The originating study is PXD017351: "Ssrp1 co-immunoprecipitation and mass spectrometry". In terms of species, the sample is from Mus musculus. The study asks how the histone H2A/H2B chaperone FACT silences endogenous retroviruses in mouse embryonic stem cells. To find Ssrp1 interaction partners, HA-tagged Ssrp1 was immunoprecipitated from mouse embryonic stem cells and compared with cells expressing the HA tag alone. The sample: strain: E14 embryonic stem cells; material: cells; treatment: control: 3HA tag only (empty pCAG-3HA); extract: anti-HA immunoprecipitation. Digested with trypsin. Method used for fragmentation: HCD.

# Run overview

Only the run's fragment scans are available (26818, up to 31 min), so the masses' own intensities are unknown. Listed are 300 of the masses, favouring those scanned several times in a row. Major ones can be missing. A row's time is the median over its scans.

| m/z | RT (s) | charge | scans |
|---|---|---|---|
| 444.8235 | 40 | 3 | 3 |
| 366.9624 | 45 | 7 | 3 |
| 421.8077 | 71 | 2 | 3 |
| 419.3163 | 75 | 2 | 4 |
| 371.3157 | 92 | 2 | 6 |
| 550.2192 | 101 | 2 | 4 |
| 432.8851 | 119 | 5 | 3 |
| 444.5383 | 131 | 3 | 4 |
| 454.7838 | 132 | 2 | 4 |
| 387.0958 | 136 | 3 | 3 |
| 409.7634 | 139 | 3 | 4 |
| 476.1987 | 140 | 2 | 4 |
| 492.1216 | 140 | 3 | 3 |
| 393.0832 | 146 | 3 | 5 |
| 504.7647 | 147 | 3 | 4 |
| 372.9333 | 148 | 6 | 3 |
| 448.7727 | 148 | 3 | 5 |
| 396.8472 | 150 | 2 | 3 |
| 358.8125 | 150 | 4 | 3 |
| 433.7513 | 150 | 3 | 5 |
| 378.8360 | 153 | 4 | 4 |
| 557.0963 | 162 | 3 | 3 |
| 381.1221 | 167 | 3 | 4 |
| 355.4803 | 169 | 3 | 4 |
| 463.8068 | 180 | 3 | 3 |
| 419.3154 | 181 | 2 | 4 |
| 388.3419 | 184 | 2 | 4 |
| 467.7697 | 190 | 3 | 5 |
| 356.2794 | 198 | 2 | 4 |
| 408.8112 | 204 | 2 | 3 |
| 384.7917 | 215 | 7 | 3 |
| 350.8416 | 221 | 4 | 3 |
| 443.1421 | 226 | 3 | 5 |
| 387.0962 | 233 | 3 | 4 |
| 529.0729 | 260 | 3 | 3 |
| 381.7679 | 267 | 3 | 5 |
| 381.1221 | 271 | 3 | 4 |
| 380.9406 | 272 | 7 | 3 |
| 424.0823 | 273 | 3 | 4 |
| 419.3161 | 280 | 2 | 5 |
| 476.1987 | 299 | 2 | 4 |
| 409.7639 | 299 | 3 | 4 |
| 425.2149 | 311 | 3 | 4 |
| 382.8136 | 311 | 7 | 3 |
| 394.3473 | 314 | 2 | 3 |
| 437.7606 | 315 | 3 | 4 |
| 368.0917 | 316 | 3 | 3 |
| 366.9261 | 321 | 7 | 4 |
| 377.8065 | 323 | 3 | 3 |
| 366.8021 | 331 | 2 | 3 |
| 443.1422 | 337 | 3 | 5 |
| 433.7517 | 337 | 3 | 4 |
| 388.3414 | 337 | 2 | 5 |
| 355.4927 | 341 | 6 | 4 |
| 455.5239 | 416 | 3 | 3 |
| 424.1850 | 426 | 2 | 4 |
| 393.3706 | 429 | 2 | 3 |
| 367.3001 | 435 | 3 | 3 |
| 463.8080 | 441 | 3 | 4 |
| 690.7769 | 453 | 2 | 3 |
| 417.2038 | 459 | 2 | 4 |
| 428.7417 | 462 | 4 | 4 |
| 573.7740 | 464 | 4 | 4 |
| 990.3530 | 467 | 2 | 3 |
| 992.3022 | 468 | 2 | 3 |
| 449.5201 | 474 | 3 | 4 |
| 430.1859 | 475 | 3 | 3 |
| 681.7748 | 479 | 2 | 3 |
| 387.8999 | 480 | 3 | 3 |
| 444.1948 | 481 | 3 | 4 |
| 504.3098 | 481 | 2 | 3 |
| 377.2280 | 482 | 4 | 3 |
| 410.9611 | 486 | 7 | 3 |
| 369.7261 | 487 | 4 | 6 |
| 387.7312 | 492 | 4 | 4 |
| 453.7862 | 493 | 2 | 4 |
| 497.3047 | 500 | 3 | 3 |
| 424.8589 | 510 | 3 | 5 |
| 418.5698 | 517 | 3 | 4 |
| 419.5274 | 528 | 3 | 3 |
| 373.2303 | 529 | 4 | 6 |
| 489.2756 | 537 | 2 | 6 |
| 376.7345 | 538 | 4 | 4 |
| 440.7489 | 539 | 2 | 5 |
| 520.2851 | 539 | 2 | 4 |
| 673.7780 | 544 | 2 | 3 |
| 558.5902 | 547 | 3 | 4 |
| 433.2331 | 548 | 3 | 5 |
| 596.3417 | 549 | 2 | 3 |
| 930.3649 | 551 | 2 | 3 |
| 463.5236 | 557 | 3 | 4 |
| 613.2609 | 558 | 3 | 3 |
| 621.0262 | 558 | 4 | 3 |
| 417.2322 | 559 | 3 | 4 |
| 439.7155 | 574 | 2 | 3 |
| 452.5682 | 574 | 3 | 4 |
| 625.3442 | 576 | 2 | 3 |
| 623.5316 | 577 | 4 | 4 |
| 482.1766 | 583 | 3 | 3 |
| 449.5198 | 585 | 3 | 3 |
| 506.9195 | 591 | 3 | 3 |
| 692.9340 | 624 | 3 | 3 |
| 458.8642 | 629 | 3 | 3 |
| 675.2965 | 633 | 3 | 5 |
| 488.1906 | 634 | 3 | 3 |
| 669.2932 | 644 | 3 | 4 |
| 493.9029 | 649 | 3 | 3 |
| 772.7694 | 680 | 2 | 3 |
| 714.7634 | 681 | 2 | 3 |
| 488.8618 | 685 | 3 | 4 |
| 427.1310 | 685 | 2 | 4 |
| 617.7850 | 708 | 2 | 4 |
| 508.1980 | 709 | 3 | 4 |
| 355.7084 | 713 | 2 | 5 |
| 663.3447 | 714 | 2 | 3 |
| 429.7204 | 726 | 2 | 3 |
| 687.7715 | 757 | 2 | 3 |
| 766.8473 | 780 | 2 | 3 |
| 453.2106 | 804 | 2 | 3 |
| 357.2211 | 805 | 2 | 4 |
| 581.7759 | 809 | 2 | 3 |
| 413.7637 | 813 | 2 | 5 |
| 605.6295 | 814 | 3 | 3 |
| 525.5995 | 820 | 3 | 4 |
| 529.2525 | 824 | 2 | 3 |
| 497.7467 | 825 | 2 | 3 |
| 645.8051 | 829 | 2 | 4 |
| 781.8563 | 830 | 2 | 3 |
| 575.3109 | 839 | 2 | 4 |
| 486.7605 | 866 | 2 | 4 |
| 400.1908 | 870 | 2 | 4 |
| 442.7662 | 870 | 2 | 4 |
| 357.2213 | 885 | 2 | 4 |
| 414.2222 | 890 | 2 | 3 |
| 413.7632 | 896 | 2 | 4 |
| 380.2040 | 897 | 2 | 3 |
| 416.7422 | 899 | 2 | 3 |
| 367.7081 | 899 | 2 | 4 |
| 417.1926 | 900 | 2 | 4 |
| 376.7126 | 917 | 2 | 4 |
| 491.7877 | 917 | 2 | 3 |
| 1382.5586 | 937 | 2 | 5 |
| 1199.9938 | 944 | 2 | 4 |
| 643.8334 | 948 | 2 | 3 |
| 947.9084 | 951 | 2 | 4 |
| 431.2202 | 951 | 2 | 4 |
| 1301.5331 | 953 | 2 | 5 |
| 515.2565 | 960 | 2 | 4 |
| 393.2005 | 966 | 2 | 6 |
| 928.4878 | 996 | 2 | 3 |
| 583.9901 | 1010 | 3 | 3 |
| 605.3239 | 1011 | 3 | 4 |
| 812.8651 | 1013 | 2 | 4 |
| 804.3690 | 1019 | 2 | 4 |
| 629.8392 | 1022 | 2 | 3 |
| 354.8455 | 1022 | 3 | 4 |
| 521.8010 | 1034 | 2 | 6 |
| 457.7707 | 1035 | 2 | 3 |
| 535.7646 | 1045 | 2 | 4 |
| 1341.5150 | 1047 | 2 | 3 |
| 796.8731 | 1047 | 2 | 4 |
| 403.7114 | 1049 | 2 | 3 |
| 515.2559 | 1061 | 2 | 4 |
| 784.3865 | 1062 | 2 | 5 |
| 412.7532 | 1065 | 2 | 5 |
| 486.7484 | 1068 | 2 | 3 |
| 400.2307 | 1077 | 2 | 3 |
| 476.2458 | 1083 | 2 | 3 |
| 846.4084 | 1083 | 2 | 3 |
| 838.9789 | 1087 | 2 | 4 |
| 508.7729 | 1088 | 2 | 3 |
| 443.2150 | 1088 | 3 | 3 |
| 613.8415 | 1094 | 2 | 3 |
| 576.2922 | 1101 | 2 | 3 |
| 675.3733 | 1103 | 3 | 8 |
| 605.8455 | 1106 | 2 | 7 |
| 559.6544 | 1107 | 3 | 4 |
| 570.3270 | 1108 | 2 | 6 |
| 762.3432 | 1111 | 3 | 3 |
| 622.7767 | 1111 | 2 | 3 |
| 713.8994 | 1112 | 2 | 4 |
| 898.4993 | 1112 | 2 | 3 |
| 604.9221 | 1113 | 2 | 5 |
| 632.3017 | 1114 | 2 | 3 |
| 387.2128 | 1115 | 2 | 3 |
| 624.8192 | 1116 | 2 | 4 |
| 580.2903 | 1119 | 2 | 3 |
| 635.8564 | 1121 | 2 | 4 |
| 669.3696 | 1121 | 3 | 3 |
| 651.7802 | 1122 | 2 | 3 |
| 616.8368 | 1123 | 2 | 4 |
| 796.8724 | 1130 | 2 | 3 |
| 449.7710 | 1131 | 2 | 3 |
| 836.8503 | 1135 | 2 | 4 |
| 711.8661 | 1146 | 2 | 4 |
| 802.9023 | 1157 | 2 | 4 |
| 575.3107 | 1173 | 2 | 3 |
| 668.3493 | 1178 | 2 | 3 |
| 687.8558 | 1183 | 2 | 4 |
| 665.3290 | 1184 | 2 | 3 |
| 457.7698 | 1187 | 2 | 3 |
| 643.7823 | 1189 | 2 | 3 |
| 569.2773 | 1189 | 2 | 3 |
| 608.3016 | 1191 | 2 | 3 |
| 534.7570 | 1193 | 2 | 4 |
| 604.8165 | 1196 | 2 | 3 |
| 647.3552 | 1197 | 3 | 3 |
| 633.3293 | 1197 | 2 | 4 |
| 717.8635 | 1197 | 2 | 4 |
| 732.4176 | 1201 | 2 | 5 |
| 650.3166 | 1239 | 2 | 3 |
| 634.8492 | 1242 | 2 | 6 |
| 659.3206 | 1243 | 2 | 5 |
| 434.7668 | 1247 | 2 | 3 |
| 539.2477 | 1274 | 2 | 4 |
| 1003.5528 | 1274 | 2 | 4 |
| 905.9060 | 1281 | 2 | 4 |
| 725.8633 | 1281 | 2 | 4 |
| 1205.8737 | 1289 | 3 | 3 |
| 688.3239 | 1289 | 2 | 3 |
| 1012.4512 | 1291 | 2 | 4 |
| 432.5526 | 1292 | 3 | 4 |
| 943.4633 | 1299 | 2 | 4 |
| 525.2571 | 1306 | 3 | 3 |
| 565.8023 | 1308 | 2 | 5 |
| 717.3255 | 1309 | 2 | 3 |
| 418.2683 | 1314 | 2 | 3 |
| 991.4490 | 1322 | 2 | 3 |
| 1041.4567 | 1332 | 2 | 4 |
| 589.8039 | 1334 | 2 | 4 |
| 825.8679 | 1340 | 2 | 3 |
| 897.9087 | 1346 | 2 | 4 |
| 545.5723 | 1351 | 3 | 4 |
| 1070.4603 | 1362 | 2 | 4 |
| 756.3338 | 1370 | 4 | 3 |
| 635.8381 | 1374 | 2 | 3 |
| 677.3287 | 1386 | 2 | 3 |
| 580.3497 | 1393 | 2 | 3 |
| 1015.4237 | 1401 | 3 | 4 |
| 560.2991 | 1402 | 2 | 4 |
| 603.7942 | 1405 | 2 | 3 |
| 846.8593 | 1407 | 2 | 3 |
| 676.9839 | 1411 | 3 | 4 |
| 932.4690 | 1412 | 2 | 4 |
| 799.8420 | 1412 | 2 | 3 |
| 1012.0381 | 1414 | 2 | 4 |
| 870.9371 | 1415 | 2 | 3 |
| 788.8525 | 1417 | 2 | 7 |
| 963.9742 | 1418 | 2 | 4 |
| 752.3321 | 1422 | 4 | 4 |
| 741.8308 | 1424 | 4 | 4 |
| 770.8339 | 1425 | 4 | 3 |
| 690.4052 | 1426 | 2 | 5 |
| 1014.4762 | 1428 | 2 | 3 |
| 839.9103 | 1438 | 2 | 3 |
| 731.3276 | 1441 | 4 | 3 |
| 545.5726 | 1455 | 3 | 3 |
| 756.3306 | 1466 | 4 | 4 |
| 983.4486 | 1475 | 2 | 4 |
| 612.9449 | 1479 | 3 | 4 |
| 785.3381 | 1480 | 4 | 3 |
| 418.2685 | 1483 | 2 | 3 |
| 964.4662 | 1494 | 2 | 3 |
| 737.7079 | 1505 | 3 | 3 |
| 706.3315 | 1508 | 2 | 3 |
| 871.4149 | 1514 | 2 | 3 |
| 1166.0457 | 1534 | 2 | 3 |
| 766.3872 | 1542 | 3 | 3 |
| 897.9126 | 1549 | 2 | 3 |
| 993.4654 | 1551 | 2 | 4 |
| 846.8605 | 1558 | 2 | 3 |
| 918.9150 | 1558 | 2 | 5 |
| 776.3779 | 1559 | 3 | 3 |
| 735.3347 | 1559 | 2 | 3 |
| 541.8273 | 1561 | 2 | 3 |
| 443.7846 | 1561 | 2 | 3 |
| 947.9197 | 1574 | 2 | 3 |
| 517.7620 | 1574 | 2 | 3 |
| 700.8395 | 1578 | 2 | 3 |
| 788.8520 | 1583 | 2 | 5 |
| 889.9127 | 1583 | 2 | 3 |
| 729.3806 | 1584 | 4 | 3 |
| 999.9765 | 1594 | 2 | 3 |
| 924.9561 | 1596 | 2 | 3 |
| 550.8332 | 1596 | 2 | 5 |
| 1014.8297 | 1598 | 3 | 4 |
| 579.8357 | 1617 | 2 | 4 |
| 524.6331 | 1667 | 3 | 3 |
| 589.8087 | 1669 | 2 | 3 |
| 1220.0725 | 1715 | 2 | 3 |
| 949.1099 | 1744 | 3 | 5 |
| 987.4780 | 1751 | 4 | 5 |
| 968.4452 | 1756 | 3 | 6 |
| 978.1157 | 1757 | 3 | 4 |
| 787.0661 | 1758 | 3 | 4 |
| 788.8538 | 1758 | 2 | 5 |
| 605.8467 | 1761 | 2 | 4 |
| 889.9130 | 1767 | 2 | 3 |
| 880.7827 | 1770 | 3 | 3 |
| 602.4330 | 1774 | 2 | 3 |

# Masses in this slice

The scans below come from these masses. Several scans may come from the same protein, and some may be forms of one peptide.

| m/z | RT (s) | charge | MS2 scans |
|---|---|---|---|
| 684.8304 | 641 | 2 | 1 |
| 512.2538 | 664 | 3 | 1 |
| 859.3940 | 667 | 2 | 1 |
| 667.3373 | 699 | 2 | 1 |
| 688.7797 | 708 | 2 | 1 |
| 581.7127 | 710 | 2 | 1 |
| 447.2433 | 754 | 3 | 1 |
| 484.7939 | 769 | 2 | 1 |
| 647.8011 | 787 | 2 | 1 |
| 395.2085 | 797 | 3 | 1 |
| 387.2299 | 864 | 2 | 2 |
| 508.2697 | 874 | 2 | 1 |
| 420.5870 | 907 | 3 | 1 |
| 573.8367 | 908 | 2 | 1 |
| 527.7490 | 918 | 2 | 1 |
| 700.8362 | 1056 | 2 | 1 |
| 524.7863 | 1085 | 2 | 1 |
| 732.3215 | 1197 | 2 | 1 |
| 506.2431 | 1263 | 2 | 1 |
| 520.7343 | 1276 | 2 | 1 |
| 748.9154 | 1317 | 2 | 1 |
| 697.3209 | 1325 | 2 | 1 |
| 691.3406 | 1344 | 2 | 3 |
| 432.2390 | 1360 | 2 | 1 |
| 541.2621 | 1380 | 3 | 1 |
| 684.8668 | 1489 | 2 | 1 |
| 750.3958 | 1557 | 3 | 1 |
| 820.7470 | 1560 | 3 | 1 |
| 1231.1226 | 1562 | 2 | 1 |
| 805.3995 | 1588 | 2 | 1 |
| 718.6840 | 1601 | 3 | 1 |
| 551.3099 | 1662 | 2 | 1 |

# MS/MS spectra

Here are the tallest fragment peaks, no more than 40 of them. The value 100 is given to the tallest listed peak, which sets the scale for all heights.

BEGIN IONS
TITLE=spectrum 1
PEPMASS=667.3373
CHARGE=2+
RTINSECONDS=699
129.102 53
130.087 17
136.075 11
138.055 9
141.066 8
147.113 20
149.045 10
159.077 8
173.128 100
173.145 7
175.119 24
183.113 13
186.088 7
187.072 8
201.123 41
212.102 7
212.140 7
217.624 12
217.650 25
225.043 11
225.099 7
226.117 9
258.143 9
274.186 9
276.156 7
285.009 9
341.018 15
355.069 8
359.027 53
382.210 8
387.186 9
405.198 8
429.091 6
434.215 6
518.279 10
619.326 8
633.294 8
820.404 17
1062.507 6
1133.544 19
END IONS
Likeliest peptide: TVANQNSTLEEK (99%)
Fragment annotation: y1+ (147.113), y2+ (276.156), y3+ (405.198), y4+ (518.279), y5+ (619.326), y7+ (820.404), y9+ (1062.507), y10+ (1133.544), b2+ (201.123), y1-H2O+ (129.102), y1-NH3+ (130.087), y2-H2O+ (258.143), y3-H2O+ (387.186), b2-H2O+ (183.113), a2+ (173.128), AN internal (186.088)

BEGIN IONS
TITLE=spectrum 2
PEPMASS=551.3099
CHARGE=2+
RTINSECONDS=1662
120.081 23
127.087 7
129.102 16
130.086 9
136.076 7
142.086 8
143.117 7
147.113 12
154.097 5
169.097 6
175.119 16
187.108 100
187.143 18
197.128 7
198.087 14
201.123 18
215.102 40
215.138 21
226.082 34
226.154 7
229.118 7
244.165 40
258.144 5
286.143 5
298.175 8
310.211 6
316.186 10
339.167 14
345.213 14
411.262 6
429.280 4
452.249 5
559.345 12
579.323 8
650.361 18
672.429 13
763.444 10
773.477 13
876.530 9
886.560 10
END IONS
Likeliest peptide: QD[Dehydrated]LLAYLQR (90%)
Fragment annotation: y1+ (175.119), y4+ (579.323), y5+ (650.361), y6+ (763.444), y7+ (876.530), b2+ (226.082), b3+ (339.167), b4+ (452.249), a2+ (198.087), imm. Y (136.076)

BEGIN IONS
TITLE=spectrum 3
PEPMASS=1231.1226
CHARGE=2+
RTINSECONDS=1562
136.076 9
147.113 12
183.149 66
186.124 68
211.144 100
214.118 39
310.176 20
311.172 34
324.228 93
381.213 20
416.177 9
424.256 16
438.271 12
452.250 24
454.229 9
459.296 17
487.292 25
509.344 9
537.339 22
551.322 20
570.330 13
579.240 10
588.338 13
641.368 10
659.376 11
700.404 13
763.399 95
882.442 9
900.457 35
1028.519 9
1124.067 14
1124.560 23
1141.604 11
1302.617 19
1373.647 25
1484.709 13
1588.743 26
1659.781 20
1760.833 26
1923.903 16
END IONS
Likeliest peptide: NVPILYTASQAC[+58.0055]LQHPDVAAYK selected as M+1 (90%)
Fragment annotation: y1+ (147.113), y2+ (310.176), y3+ (381.213), y4+ (452.250), y5+ (551.322), y7+ (763.399), y8+ (900.457), y9+ (1028.519), y10+ (1141.604), y11+ (1302.617), y12+ (1373.647), y14+ (1588.743), y15+ (1659.781), y16+ (1760.833), y17+ (1923.903), y20++ (1124.067), b2+ (214.118), b3+ (311.172), b4+ (424.256), b5+ (537.339), b6+ (700.404), y8-H2O+ (882.442), a2+ (186.124), a5+ (509.344), PI-CO internal (183.149), PI internal (211.144), PIL internal (324.228), PDVAA internal (454.229), PILY internal (487.292), PILYT internal (588.338), PILYTA internal (659.376), imm. Y (136.076), y20++ 13C (1124.560)

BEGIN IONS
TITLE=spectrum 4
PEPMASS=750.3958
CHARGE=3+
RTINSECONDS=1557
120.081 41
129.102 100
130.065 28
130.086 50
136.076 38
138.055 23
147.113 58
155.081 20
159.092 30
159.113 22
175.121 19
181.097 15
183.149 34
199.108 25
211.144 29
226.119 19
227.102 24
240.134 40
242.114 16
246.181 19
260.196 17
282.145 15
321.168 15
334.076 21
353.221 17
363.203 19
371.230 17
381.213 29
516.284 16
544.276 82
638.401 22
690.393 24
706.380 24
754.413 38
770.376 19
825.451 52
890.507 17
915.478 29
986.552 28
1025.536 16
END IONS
Likeliest peptide: EKLC[+58.0055]FLDKVEPQATISEIK (90%)
Fragment annotation: y1+ (147.113), y2+ (260.196), y9+ (986.552), b3+ (371.230), y1-H2O+ (129.102), y1-NH3+ (130.086), b2-H2O+ (240.134), b3-H2O+ (353.221), imm. F (120.081)

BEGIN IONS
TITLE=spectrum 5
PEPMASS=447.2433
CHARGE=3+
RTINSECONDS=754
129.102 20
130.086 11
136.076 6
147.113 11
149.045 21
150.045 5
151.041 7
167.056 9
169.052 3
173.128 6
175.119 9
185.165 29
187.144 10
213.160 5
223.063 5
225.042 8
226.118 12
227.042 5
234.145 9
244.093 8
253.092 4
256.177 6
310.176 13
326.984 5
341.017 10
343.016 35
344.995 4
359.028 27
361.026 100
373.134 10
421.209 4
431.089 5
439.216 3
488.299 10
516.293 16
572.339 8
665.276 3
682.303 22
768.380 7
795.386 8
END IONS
Likeliest peptide: RVPYHDPQISK (90%)
Fragment annotation: y1+ (147.113), y2+ (234.145), y5+ (572.339), b2+ (256.177), b4+ (516.293), b6+ (768.380), y1-H2O+ (129.102), y1-NH3+ (130.086), a4+ (488.299), imm. Y (136.076)

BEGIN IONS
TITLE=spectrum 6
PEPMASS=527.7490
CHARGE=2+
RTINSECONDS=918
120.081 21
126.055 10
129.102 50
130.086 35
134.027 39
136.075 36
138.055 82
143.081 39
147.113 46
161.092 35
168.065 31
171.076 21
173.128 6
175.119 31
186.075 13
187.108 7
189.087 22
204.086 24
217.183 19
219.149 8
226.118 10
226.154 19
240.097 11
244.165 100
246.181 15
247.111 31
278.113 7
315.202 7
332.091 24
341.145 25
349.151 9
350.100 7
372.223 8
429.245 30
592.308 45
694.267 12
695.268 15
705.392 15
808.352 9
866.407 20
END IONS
Likeliest peptide: STC[+58.0055]IYGGAPK (90%)
Fragment annotation: y1+ (147.113), y2+ (244.165), y3+ (315.202), y4+ (372.223), y5+ (429.245), y6+ (592.308), y7+ (705.392), y8+ (866.407), b2+ (189.087), b3+ (350.100), y1-H2O+ (129.102), y1-NH3+ (130.086), y2-H2O+ (226.154), b2-H2O+ (171.076), b3-H2O+ (332.091), a2+ (161.092), GAP internal (226.118), YGG internal (278.113), YGGA internal (349.151), imm. Y (136.075)

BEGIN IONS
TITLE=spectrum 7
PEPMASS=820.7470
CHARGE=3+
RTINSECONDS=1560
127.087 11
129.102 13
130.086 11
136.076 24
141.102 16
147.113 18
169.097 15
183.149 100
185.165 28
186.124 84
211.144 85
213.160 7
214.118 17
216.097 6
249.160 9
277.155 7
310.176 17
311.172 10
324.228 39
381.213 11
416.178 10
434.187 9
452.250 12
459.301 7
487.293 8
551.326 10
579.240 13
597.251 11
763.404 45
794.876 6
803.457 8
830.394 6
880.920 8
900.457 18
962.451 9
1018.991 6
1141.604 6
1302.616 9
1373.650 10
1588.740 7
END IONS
Likeliest peptide: NVPILYTASQAC[+58.0055]LQHPDVAAYK (90%)
Fragment annotation: y1+ (147.113), y2+ (310.176), y3+ (381.213), y4+ (452.250), y7+ (763.404), y8+ (900.457), y10+ (1141.604), y11+ (1302.616), y12+ (1373.650), y14+ (1588.740), y14++ (794.876), y15++ (830.394), y16++ (880.920), y17++ (962.451), y18++ (1018.991), b2+ (214.118), b3+ (311.172), y1-H2O+ (129.102), y1-NH3+ (130.086), a2+ (186.124), PI-CO internal (183.149), PI internal (211.144), SQ internal (216.097), LY-CO internal (249.160), LY internal (277.155), PIL internal (324.228), PILY internal (487.293), imm. Y (136.076)

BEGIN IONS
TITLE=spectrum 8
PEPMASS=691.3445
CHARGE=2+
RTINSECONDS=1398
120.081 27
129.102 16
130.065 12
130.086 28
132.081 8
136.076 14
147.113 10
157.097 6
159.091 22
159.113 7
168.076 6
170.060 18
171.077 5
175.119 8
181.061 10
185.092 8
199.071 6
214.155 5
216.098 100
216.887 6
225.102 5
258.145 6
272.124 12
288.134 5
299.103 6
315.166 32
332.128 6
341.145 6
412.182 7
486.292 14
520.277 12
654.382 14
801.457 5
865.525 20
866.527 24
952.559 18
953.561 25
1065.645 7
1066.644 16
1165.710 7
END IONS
Likeliest peptide: QLYALVC[+58.0055]ETQR (60%); SQEM[+15.9949]KIQMLEK selected as M+1 (10%); another sequence or form (30%)
The evidence is split between these peptides.
Fragment annotation, taking the likeliest candidate: y1+ (175.119), a2+ (214.155), imm. Y (136.076)
Apparently also in the isolation window: SQVISPPLAQAIR/2 at m/z 690.40, with b2+ (216.098), b3+ (315.166), y8+ (865.525), y9+ (952.559), y10+ (1065.645)

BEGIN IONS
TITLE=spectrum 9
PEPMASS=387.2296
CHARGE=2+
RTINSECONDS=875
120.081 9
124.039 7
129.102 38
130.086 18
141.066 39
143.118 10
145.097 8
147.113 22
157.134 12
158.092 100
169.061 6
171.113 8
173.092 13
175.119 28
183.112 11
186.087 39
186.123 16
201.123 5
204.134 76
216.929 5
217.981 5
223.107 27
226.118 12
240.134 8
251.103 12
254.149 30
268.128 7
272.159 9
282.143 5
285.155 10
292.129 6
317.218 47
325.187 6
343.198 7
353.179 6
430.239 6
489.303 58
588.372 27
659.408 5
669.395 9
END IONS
Likeliest peptide: NAVLTQK (90%)
Fragment annotation: y1+ (147.113), y4+ (489.303), y5+ (588.372), y6+ (659.408), b2+ (186.087), b3+ (285.155), y1-H2O+ (129.102), y1-NH3+ (130.086), b2-NH3+ (169.061), b3-NH3+ (268.128), a2+ (158.092), LTQ-H2O internal (325.187), LTQ internal (343.198)

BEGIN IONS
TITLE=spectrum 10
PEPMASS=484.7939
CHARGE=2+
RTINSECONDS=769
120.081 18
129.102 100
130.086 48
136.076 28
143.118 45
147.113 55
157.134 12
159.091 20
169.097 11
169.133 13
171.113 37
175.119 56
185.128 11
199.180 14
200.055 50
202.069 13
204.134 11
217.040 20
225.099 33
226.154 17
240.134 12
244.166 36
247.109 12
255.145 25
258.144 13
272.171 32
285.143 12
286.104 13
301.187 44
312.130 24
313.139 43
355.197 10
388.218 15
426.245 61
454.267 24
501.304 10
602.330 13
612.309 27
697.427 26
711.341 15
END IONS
Likeliest peptide: GLTPVKEPK (99%)
Fragment annotation: y1+ (147.113), y2+ (244.166), y4+ (501.304), y6+ (697.427), b2+ (171.113), y1-H2O+ (129.102), y1-NH3+ (130.086), y2-H2O+ (226.154), y3-H2O+ (355.197), a2+ (143.118), PVKE internal (454.267)

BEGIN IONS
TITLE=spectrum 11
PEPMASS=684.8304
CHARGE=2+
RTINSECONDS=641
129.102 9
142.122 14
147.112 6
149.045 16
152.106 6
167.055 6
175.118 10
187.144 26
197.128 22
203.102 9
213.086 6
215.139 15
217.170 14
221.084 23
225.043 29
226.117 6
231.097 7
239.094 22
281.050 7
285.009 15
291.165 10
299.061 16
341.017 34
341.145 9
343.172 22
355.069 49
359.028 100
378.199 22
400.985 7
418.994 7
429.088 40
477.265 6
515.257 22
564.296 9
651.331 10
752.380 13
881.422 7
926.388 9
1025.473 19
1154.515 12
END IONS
Likeliest peptide: LTEGSETSSVSSGK (99%)
Fragment annotation: y1+ (147.112), y3+ (291.165), y4+ (378.199), y5+ (477.265), y6+ (564.296), y7+ (651.331), y8+ (752.380), y9+ (881.422), y11+ (1025.473), y12+ (1154.515), b2+ (215.139), y1-H2O+ (129.102), b2-H2O+ (197.128), a2+ (187.144)

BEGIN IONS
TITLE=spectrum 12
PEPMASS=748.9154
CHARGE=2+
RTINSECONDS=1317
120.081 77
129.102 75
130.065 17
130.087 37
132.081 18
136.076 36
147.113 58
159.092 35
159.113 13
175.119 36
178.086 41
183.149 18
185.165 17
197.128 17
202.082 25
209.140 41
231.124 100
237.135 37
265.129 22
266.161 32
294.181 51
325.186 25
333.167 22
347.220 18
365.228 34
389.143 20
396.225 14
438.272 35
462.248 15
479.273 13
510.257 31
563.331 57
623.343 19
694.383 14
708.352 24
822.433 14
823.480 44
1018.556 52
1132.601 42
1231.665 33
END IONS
Likeliest peptide: KHVNPVQALSEFK (99%)
Fragment annotation: y1+ (147.113), y2+ (294.181), y4+ (510.257), y5+ (623.343), y6+ (694.383), y7+ (822.433), y9+ (1018.556), y10+ (1132.601), y11+ (1231.665), b2+ (266.161), b3+ (365.228), b4+ (479.273), y1-H2O+ (129.102), y1-NH3+ (130.087), b3-H2O+ (347.220), b4-NH3+ (462.248), PV internal (197.128), HV-CO internal (209.140), HV internal (237.135), PVQ internal (325.186), PVQA internal (396.225), imm. F (120.081)

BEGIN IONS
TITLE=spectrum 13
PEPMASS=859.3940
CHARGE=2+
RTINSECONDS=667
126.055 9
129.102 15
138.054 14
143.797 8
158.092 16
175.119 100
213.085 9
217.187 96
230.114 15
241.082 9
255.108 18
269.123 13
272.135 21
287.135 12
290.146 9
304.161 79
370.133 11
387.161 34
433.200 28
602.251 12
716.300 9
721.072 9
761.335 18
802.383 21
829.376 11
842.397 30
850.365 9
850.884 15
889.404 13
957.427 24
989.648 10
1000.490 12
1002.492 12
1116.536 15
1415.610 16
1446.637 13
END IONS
Likeliest peptide: DRDSQNLQAQEEER (99%)
Fragment annotation: y1+ (175.119), y2+ (304.161), y3+ (433.200), y6+ (761.335), y7+ (889.404), y8+ (1002.492), y9+ (1116.536), y12+ (1446.637), b2+ (272.135), b3+ (387.161), b5+ (602.251), b6+ (716.300), b7+ (829.376), b8+ (957.427), y1-NH3+ (158.092), y2-NH3+ (287.135), b2-NH3+ (255.108), b3-NH3+ (370.133), precursor-NH3++ (850.884)

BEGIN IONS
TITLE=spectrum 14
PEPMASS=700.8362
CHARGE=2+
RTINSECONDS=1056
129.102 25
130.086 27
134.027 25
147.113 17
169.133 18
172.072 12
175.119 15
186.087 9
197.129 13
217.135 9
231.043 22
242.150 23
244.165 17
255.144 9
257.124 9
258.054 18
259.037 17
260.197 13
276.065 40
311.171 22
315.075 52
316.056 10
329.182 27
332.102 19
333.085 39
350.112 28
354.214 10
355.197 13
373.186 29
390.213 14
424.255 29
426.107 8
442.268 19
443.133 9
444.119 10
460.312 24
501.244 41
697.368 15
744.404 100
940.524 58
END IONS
Likeliest peptide: C[+58.0055]NGQPVPFQQPK (90%)
Fragment annotation: y1+ (147.113), y2+ (244.165), y6+ (744.404), y8+ (940.524), b2+ (276.065), b3+ (333.085), y1-H2O+ (129.102), y1-NH3+ (130.086), y3-H2O+ (354.214), y3-NH3+ (355.197), b2-H2O+ (258.054), b2-NH3+ (259.037), b3-H2O+ (315.075), b3-NH3+ (316.056), b4-H2O+ (443.133), b4-NH3+ (444.119), a1+ (134.027), PV-CO internal (169.133), NG internal (172.072), GQ internal (186.087), PV internal (197.129), QQ internal (257.124), PFQ internal (373.186), PFQQ internal (501.244), PVPFQQ internal (697.368)

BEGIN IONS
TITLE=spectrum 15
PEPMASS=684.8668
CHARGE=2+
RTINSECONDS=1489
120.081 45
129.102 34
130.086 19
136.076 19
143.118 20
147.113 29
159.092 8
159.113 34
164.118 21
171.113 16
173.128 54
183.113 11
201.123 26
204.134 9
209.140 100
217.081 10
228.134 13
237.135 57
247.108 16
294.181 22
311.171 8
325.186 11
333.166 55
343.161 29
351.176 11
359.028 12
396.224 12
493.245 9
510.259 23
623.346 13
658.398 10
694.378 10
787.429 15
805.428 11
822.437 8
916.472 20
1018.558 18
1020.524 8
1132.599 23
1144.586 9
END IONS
Relative to scan 12, this peptide measures about 128.10 Da lighter. The peaks in common include that scan's y1+, y2+, y4+, y5+, y6+, y7+, y9+ and y10+. Moved by the same mass: scan 12's b3+ to 237.135 (b2+ here), b4+ to 351.176 (b3+ here).
Likeliest peptide: HVNPVQALSEFK (99%)
Fragment annotation: y1+ (147.113), y2+ (294.181), y4+ (510.259), y5+ (623.346), y6+ (694.378), y7+ (822.437), y9+ (1018.558), y10+ (1132.599), b2+ (237.135), b3+ (351.176), y1-H2O+ (129.102), y1-NH3+ (130.086), b3-H2O+ (333.166), a2+ (209.140), LS-CO internal (173.128), LS-H2O internal (183.113), LS internal (201.123), SE internal (217.081), VQ internal (228.134), VNP internal (311.171), PVQ internal (325.186), PVQA internal (396.224), imm. F (120.081)

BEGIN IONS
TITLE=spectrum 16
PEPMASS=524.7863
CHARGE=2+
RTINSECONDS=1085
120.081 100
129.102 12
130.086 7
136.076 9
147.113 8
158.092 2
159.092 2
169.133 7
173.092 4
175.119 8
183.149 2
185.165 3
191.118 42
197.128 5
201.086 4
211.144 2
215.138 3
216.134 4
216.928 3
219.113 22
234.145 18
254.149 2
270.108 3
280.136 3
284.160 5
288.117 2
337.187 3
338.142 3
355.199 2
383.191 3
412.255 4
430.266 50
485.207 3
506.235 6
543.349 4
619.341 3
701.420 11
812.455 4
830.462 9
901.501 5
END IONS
Likeliest peptide: FAEGTLPVSK (99%)
Fragment annotation: y1+ (147.113), y2+ (234.145), y4+ (430.266), y5+ (543.349), y7+ (701.420), y8+ (830.462), y9+ (901.501), b2+ (219.113), y1-H2O+ (129.102), y1-NH3+ (130.086), y2-H2O+ (216.134), y4-H2O+ (412.255), y8-H2O+ (812.455), a2+ (191.118), PV-CO internal (169.133), AE-CO internal (173.092), LP-CO internal (183.149), PV internal (197.128), AE internal (201.086), LP internal (211.144), TL internal (215.138), EGT-H2O internal (270.108), PVS internal (284.160), EGT internal (288.117), imm. F (120.081)

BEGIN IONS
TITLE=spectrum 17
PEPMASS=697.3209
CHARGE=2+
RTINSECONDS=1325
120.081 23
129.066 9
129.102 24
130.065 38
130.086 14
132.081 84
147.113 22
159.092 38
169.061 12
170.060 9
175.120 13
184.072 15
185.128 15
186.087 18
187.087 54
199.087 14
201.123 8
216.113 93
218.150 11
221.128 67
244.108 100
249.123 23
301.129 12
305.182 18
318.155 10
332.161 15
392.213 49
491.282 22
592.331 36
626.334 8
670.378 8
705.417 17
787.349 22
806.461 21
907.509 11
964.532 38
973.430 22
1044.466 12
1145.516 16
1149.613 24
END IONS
Likeliest peptide: TFTAWC[+58.0055]NSHLR (90%)
Fragment annotation: y1+ (175.120), y5+ (626.334), y6+ (787.349), y7+ (973.430), y8+ (1044.466), y9+ (1145.516), b2+ (249.123), b3-H2O+ (332.161), a2+ (221.128), imm. F (120.081), imm. W (159.092)

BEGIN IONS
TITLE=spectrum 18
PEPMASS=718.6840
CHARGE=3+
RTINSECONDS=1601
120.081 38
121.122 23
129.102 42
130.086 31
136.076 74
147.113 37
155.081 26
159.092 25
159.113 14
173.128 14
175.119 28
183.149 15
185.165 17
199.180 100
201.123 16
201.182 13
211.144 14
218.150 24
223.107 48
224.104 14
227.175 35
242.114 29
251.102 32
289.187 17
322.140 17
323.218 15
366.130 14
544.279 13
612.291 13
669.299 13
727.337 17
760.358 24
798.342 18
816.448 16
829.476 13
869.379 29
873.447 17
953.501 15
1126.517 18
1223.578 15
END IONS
Likeliest peptide: LLSYASYC[+58.0055]IEHGDLELAAK (90%)
Fragment annotation: y1+ (147.113), y2+ (218.150), y3+ (289.187), y8+ (816.448), y9+ (953.501), y13++ (760.358), b2+ (227.175), y1-H2O+ (129.102), y1-NH3+ (130.086), y2-NH3+ (201.123), a2+ (199.180), SYA internal (322.140), imm. Y (136.076)

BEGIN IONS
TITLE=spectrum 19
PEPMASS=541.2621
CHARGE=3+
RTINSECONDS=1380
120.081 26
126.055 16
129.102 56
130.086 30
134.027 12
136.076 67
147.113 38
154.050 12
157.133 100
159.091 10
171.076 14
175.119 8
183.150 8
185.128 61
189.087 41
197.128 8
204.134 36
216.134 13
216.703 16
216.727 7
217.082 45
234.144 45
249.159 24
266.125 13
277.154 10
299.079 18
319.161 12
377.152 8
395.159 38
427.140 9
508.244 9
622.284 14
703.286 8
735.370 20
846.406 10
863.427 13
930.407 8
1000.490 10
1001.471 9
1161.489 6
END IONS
Likeliest peptide: IALYC[+58.0055]HQLNIC[+58.0055]SK (90%)
Fragment annotation: y1+ (147.113), y2+ (234.144), y3+ (395.159), y4+ (508.244), y6+ (735.370), y7+ (863.427), b2+ (185.128), b5+ (622.284), b8+ (1000.490), y1-H2O+ (129.102), y1-NH3+ (130.086), y2-H2O+ (216.134), y3-H2O+ (377.152), y7-NH3+ (846.406), a2+ (157.133), LY-CO internal (249.159), HQ internal (266.125), LY internal (277.154), C[+58.0055]H internal (299.079), C[+58.0055]HQ internal (427.140), imm. Y (136.076)

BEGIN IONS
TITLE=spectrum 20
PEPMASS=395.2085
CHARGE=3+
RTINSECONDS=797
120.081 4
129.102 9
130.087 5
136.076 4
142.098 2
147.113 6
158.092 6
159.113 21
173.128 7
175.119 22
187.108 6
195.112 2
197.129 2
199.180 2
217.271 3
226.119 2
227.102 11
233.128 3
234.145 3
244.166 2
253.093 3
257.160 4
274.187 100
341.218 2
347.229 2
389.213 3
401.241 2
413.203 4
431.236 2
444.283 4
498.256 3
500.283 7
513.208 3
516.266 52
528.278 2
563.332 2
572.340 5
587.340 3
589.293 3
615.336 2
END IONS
Relative to scan 5, this peptide measures about 156.10 Da lighter. Recurring here: that scan's y1+, y2+ and y5+.
Likeliest peptide: VPYHDPQISK (90%)
Fragment annotation: y1+ (147.113), y2+ (234.145), y3+ (347.229), y5+ (572.340), b2+ (197.129), y1-H2O+ (129.102), y1-NH3+ (130.087), imm. Y (136.076)

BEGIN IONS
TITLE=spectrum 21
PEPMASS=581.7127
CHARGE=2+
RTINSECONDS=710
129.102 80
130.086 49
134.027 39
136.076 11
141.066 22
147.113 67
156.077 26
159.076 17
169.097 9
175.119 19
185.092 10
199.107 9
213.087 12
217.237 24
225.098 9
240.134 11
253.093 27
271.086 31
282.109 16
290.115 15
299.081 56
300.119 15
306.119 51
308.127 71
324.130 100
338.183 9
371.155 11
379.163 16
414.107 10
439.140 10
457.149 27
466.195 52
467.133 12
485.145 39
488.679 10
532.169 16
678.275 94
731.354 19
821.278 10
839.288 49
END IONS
Likeliest peptide: ADHC[+58.0055]PDSAC[+58.0055]K (90%)
Fragment annotation: y1+ (147.113), y2+ (308.127), y3+ (379.163), y4+ (466.195), y6+ (678.275), y7+ (839.288), y8++ (488.679), b3+ (324.130), b4+ (485.145), y1-H2O+ (129.102), y1-NH3+ (130.086), y2-H2O+ (290.115), y5-H2O++ (282.109), y7-H2O+ (821.278), b3-H2O+ (306.119), b4-H2O+ (467.133), a2+ (159.076), a4+ (457.149), PD-CO internal (185.092), PD internal (213.087), DH-CO internal (225.098), DH internal (253.093), HC[+58.0055]-CO internal (271.086), HC[+58.0055] internal (299.081), PDS internal (300.119), PDSA internal (371.155), DHC[+58.0055] internal (414.107), PDSAC[+58.0055] internal (532.169)

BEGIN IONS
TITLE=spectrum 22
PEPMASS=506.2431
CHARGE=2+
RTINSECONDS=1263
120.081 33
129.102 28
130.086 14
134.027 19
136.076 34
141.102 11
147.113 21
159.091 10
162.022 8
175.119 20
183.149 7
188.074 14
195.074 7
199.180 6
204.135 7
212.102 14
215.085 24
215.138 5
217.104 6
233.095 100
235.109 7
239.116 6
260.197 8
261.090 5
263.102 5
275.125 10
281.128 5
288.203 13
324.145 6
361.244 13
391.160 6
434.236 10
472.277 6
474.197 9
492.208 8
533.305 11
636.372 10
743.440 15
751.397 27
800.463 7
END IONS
Likeliest peptide: C[+58.0055]VDFQTLK (90%)
Fragment annotation: y1+ (147.113), y2+ (260.197), y3+ (361.244), y5+ (636.372), y6+ (751.397), b2+ (261.090), y1-H2O+ (129.102), y1-NH3+ (130.086), y4-NH3+ (472.277), a1+ (134.027), a2+ (233.095), TL internal (215.138), DF-CO internal (235.109), DF internal (263.102), DFQ internal (391.160), DFQT internal (492.208), imm. F (120.081)

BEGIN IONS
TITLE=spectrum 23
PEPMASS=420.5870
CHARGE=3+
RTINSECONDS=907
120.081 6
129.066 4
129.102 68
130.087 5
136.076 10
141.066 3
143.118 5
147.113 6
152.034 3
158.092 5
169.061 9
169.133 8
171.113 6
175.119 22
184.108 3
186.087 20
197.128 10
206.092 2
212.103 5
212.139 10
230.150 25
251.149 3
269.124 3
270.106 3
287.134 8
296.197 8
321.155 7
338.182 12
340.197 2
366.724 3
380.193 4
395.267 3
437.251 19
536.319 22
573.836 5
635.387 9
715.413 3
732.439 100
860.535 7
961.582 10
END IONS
Likeliest peptide: IGQTKPVVVYR (99%)
Fragment annotation: y1+ (175.119), y2+ (338.182), y3+ (437.251), y4+ (536.319), y5+ (635.387), y6+ (732.439), y6++ (366.724), y7+ (860.535), y8+ (961.582), y10++ (573.836), b2+ (171.113), y1-NH3+ (158.092), y2-NH3+ (321.155), y6-NH3+ (715.413), a2+ (143.118), PV-CO internal (169.133), GQ internal (186.087), PV internal (197.128), TK-H2O internal (212.139), TK internal (230.150), GQT-H2O internal (269.124), GQT internal (287.134), PVV internal (296.197), PVVV internal (395.267), imm. Y (136.076)

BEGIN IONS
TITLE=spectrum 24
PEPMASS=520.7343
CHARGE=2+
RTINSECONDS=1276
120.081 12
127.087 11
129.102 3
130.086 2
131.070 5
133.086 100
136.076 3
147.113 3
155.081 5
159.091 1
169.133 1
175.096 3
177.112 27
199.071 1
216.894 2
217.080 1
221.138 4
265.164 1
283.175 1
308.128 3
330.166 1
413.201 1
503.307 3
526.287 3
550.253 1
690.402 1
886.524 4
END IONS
Likeliest peptide: EDFVEIC[+58.0055]K (90%)
Fragment annotation: y1+ (147.113), y2+ (308.128), y4+ (550.253), y1-H2O+ (129.102), y1-NH3+ (130.086), a2+ (217.080), imm. F (120.081)

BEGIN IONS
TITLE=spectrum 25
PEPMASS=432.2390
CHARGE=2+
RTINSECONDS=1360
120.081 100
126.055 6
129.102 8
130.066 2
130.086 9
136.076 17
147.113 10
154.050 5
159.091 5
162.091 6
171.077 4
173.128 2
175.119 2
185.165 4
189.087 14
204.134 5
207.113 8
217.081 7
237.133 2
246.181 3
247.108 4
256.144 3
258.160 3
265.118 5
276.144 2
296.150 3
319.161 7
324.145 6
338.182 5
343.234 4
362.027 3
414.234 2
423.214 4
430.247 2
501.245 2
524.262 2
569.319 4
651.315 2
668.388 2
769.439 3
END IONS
Likeliest peptide: VLFC[+58.0055]PVK (90%)
Fragment annotation: y1+ (147.113), y2+ (246.181), y3+ (343.234), y5+ (651.315), y1-H2O+ (129.102), y1-NH3+ (130.086), a2+ (185.165), imm. F (120.081)

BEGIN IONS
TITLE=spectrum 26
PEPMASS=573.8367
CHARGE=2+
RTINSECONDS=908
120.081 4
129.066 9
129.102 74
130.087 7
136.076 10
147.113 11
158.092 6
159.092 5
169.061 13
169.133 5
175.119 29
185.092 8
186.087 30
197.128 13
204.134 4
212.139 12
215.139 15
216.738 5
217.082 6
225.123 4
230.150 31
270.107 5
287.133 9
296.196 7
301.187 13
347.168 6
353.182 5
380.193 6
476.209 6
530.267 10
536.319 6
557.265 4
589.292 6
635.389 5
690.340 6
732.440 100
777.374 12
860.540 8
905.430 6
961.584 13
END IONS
Against scan 23, the neutral mass is about 113.08 Da lighter. The peaks in common include scan 23's y1+, y4+, y5+, y6+, y7+ and y8+.
Likeliest peptide: GQTKPVVVYR (99%)
Fragment annotation: y1+ (175.119), y4+ (536.319), y5+ (635.389), y6+ (732.440), y7+ (860.540), y8+ (961.584), b2+ (186.087), b3+ (287.133), b2-NH3+ (169.061), b3-NH3+ (270.107), a2+ (158.092), PV-CO internal (169.133), PV internal (197.128), TK-H2O internal (212.139), TK internal (230.150), PVV internal (296.196), imm. Y (136.076)

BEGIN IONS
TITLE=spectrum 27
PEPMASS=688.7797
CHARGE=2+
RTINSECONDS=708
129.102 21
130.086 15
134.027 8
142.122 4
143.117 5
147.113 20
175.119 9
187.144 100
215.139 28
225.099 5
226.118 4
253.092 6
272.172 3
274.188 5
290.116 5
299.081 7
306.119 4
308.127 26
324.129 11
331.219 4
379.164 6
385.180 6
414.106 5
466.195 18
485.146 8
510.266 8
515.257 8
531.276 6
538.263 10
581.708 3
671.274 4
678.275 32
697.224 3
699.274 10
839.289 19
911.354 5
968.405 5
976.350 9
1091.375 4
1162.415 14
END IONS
Relative to scan 21, this peptide measures about 214.13 Da heavier. Recurring here: scan 21's y1+, y2+, y3+, y4+, y6+ and y7+. Shifted by that mass: that scan's b3+ to 538.263 (b5+ here), b4+ to 699.274 (b6+ here).
Likeliest peptide: TIADHC[+58.0055]PDSAC[+58.0055]K (90%)
Fragment annotation: y1+ (147.113), y2+ (308.127), y3+ (379.164), y4+ (466.195), y6+ (678.275), y7+ (839.289), y8+ (976.350), y9+ (1091.375), y10+ (1162.415), y10++ (581.708), b2+ (215.139), b5+ (538.263), b6+ (699.274), b8+ (911.354), y1-H2O+ (129.102), y1-NH3+ (130.086), y2-H2O+ (290.116), a2+ (187.144), a5+ (510.266), DH-CO internal (225.099), DH internal (253.092), HC[+58.0055] internal (299.081), ADH internal (324.129), DHC[+58.0055] internal (414.106), ADHC[+58.0055] internal (485.146)

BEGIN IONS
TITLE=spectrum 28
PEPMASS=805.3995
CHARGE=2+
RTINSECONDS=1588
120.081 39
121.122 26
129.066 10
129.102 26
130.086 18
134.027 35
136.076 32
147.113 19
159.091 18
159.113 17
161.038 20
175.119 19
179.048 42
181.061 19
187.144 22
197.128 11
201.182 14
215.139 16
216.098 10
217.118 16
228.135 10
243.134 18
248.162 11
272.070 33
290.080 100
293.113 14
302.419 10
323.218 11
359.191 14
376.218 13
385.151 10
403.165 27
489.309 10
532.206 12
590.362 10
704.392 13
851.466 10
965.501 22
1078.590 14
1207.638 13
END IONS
Likeliest peptide: C[+58.0055]QLEINFNTLQTK (90%)
Fragment annotation: y1+ (147.113), y2+ (248.162), y3+ (376.218), y4+ (489.309), y5+ (590.362), y6+ (704.392), y7+ (851.466), y8+ (965.501), y9+ (1078.590), y10+ (1207.638), b2+ (290.080), b3+ (403.165), b4+ (532.206), y1-H2O+ (129.102), y1-NH3+ (130.086), y3-NH3+ (359.191), b2-H2O+ (272.070), b3-H2O+ (385.151), a1+ (134.027), TL-CO internal (187.144), TL-H2O internal (197.128), TL internal (215.139), NT internal (216.098), IN internal (228.135), LE internal (243.134), imm. F (120.081)

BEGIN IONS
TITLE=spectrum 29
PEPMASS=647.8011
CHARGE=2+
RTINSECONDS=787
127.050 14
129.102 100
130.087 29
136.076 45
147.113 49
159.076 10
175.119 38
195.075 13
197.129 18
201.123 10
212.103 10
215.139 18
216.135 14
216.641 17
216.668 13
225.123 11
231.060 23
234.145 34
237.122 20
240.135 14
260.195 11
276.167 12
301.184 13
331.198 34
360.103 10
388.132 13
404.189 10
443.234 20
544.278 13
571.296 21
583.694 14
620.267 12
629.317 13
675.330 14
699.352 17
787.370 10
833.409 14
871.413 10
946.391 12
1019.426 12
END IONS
Likeliest peptide: [Gln->pyro-Glu]-QLEEHGEGTPSK (90%)
Fragment annotation: y1+ (147.113), y2+ (234.145), y3+ (331.198), y7+ (675.330), b2+ (225.123), b5+ (620.267), y1-H2O+ (129.102), y1-NH3+ (130.087), y2-H2O+ (216.135), b9-H2O+ (946.391), a2+ (197.129)

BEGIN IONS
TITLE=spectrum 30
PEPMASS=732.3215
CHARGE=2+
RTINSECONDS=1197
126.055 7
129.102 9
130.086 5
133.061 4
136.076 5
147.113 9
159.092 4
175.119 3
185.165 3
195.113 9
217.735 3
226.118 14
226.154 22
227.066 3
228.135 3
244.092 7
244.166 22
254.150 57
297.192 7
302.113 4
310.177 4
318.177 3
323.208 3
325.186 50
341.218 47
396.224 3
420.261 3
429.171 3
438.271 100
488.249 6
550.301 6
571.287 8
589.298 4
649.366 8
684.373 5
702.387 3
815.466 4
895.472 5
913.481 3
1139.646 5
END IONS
Likeliest peptide: DQNALQHC[+58.0055]YWK (90%)
Fragment annotation: y1+ (147.113), b2+ (244.092), b4+ (429.171), y1-H2O+ (129.102), y1-NH3+ (130.086), b2-NH3+ (227.066), imm. Y (136.076), imm. W (159.092)

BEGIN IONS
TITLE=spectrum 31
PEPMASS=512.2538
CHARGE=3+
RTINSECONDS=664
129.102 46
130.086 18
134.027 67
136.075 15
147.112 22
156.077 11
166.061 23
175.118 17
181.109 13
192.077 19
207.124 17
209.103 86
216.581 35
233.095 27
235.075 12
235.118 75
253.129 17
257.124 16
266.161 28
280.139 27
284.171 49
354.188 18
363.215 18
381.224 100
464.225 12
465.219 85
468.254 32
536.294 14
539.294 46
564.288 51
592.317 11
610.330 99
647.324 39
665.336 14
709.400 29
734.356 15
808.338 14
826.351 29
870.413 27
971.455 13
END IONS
Likeliest peptide: AHAGQVTC[+58.0055]VAASPHK (90%)
Fragment annotation: y1+ (147.112), y2+ (284.171), y3+ (381.224), y4+ (468.254), y5+ (539.294), y6+ (610.330), y7+ (709.400), y8+ (870.413), y9+ (971.455), b2+ (209.103), b3+ (280.139), b5+ (465.219), b6+ (564.288), b7+ (665.336), b8+ (826.351), y1-H2O+ (129.102), y1-NH3+ (130.086), y2-H2O+ (266.161), y3-H2O+ (363.215), y6-H2O+ (592.317), b7-H2O+ (647.324), b8-H2O+ (808.338), a2+ (181.109), a6+ (536.294), PH-CO internal (207.124), PH internal (235.118), AGQ internal (257.124)

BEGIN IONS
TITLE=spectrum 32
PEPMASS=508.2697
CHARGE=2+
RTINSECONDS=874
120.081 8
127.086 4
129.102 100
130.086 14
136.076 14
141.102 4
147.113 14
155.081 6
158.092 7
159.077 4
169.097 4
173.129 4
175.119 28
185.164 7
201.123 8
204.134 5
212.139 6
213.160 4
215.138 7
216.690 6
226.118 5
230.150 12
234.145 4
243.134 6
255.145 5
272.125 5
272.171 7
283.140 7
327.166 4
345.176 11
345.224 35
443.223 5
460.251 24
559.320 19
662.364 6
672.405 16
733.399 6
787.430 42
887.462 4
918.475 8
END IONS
Likeliest peptide: PGQAYQVPR (99%)
Fragment annotation: y1+ (175.119), y2+ (272.171), y5+ (662.364), y6+ (733.399), y8+ (918.475), b2+ (155.081), b3+ (283.140), y1-NH3+ (158.092), a2+ (127.086), a3+ (255.145), imm. Y (136.076)

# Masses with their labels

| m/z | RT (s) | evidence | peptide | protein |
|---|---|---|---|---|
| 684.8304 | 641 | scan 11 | LTEGSETSSVSSGK | Mdm1 |
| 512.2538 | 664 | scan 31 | AHAGQVTC[+58.0055]VAASPHK | Wdr77 |
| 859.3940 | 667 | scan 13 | DRDSQNLQAQEEER | Snip1 |
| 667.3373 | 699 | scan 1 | TVANQNSTLEEK | Dzip1l |
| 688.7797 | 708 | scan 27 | TIADHC[+58.0055]PDSAC[+58.0055]K | Ctnna1 |
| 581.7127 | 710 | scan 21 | ADHC[+58.0055]PDSAC[+58.0055]K | Ctnna1 |
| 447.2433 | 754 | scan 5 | RVPYHDPQISK | Mdm1 |
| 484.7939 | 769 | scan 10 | GLTPVKEPK | Mdm1 |
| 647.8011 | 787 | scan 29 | [Gln->pyro-Glu]-QLEEHGEGTPSK | Nsun5 |
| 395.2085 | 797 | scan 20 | VPYHDPQISK | Mdm1 |
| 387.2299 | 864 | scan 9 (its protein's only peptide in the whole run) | NAVLTQK | Fat3 (rests on one peptide) |
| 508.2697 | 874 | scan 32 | PGQAYQVPR | Nsun5 |
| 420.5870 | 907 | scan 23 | IGQTKPVVVYR | Hells |
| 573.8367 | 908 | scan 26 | GQTKPVVVYR | Hells |
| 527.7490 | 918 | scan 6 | STC[+58.0055]IYGGAPK | Ddx5 (or a close relative) |
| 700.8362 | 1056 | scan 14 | C[+58.0055]NGQPVPFQQPK | Hells |
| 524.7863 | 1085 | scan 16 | FAEGTLPVSK | a variant or close relative of Mdm1 |
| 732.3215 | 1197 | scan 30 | DQNALQHC[+58.0055]YWK | Hells |
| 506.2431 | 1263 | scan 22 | C[+58.0055]VDFQTLK | Mcm5 |
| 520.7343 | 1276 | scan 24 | EDFVEIC[+58.0055]K | Mmtag2 |
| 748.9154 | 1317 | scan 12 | KHVNPVQALSEFK | Ctnna1 |
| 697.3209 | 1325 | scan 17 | TFTAWC[+58.0055]NSHLR | Actn4 (or a close relative) |
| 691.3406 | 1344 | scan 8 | QLYALVC[+58.0055]ETQR (uncertain) | Nsun5, if the peptide is right |
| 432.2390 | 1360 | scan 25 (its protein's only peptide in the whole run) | VLFC[+58.0055]PVK | Sae1 (rests on one peptide) |
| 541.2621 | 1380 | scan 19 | IALYC[+58.0055]HQLNIC[+58.0055]SK | Ctnna1 (or a close relative) |
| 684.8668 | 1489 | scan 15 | HVNPVQALSEFK | Ctnna1 |
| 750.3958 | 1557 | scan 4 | EKLC[+58.0055]FLDKVEPQATISEIK | Tecr |
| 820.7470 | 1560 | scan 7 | NVPILYTASQAC[+58.0055]LQHPDVAAYK | Ctnna1 |
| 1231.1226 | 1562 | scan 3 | NVPILYTASQAC[+58.0055]LQHPDVAAYK selected as M+1 | Ctnna1 |
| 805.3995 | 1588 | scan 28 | C[+58.0055]QLEINFNTLQTK | Actn4 (or a close relative) |
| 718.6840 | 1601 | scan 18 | LLSYASYC[+58.0055]IEHGDLELAAK | Immt |
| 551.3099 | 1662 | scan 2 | QD[Dehydrated]LLAYLQR | Ctnna1 (or a close relative) |

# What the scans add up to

- Scans 2, 3, 7, 12, 15, 19, 21 and 27: 7 peptides of Catenin alpha-1 (Ctnna1, P26231). These scans cover residues 217-238, 762-795 and 889-901 of its 906 residues. 2 of the peptides could also come from a close relative.
- Scans 5, 10, 11, 16 and 20: 5 peptides of Nuclear protein MDM1 (Mdm1, Q9D067) or of its close relatives.
- Scans 14, 23, 26 and 30: 4 peptides of Lymphocyte-specific helicase (Hells, Q60848). These scans cover residues 188-199, 322-332 and 694-704 of its 821 residues.
- Scans 17 and 28: 2 peptides of Alpha-actinin-4 (Actn4, P57780). These scans cover residues 56-66 and 352-364 of its 912 residues. Each could also come from a close relative.
- Scans 29 and 32: 2 peptides of 28S rRNA (cytosine-C(5))-methyltransferase (Nsun5, Q8K4F6). These scans cover residues 128-136 and 317-328 of its 465 residues. Scan 8 may belong here too.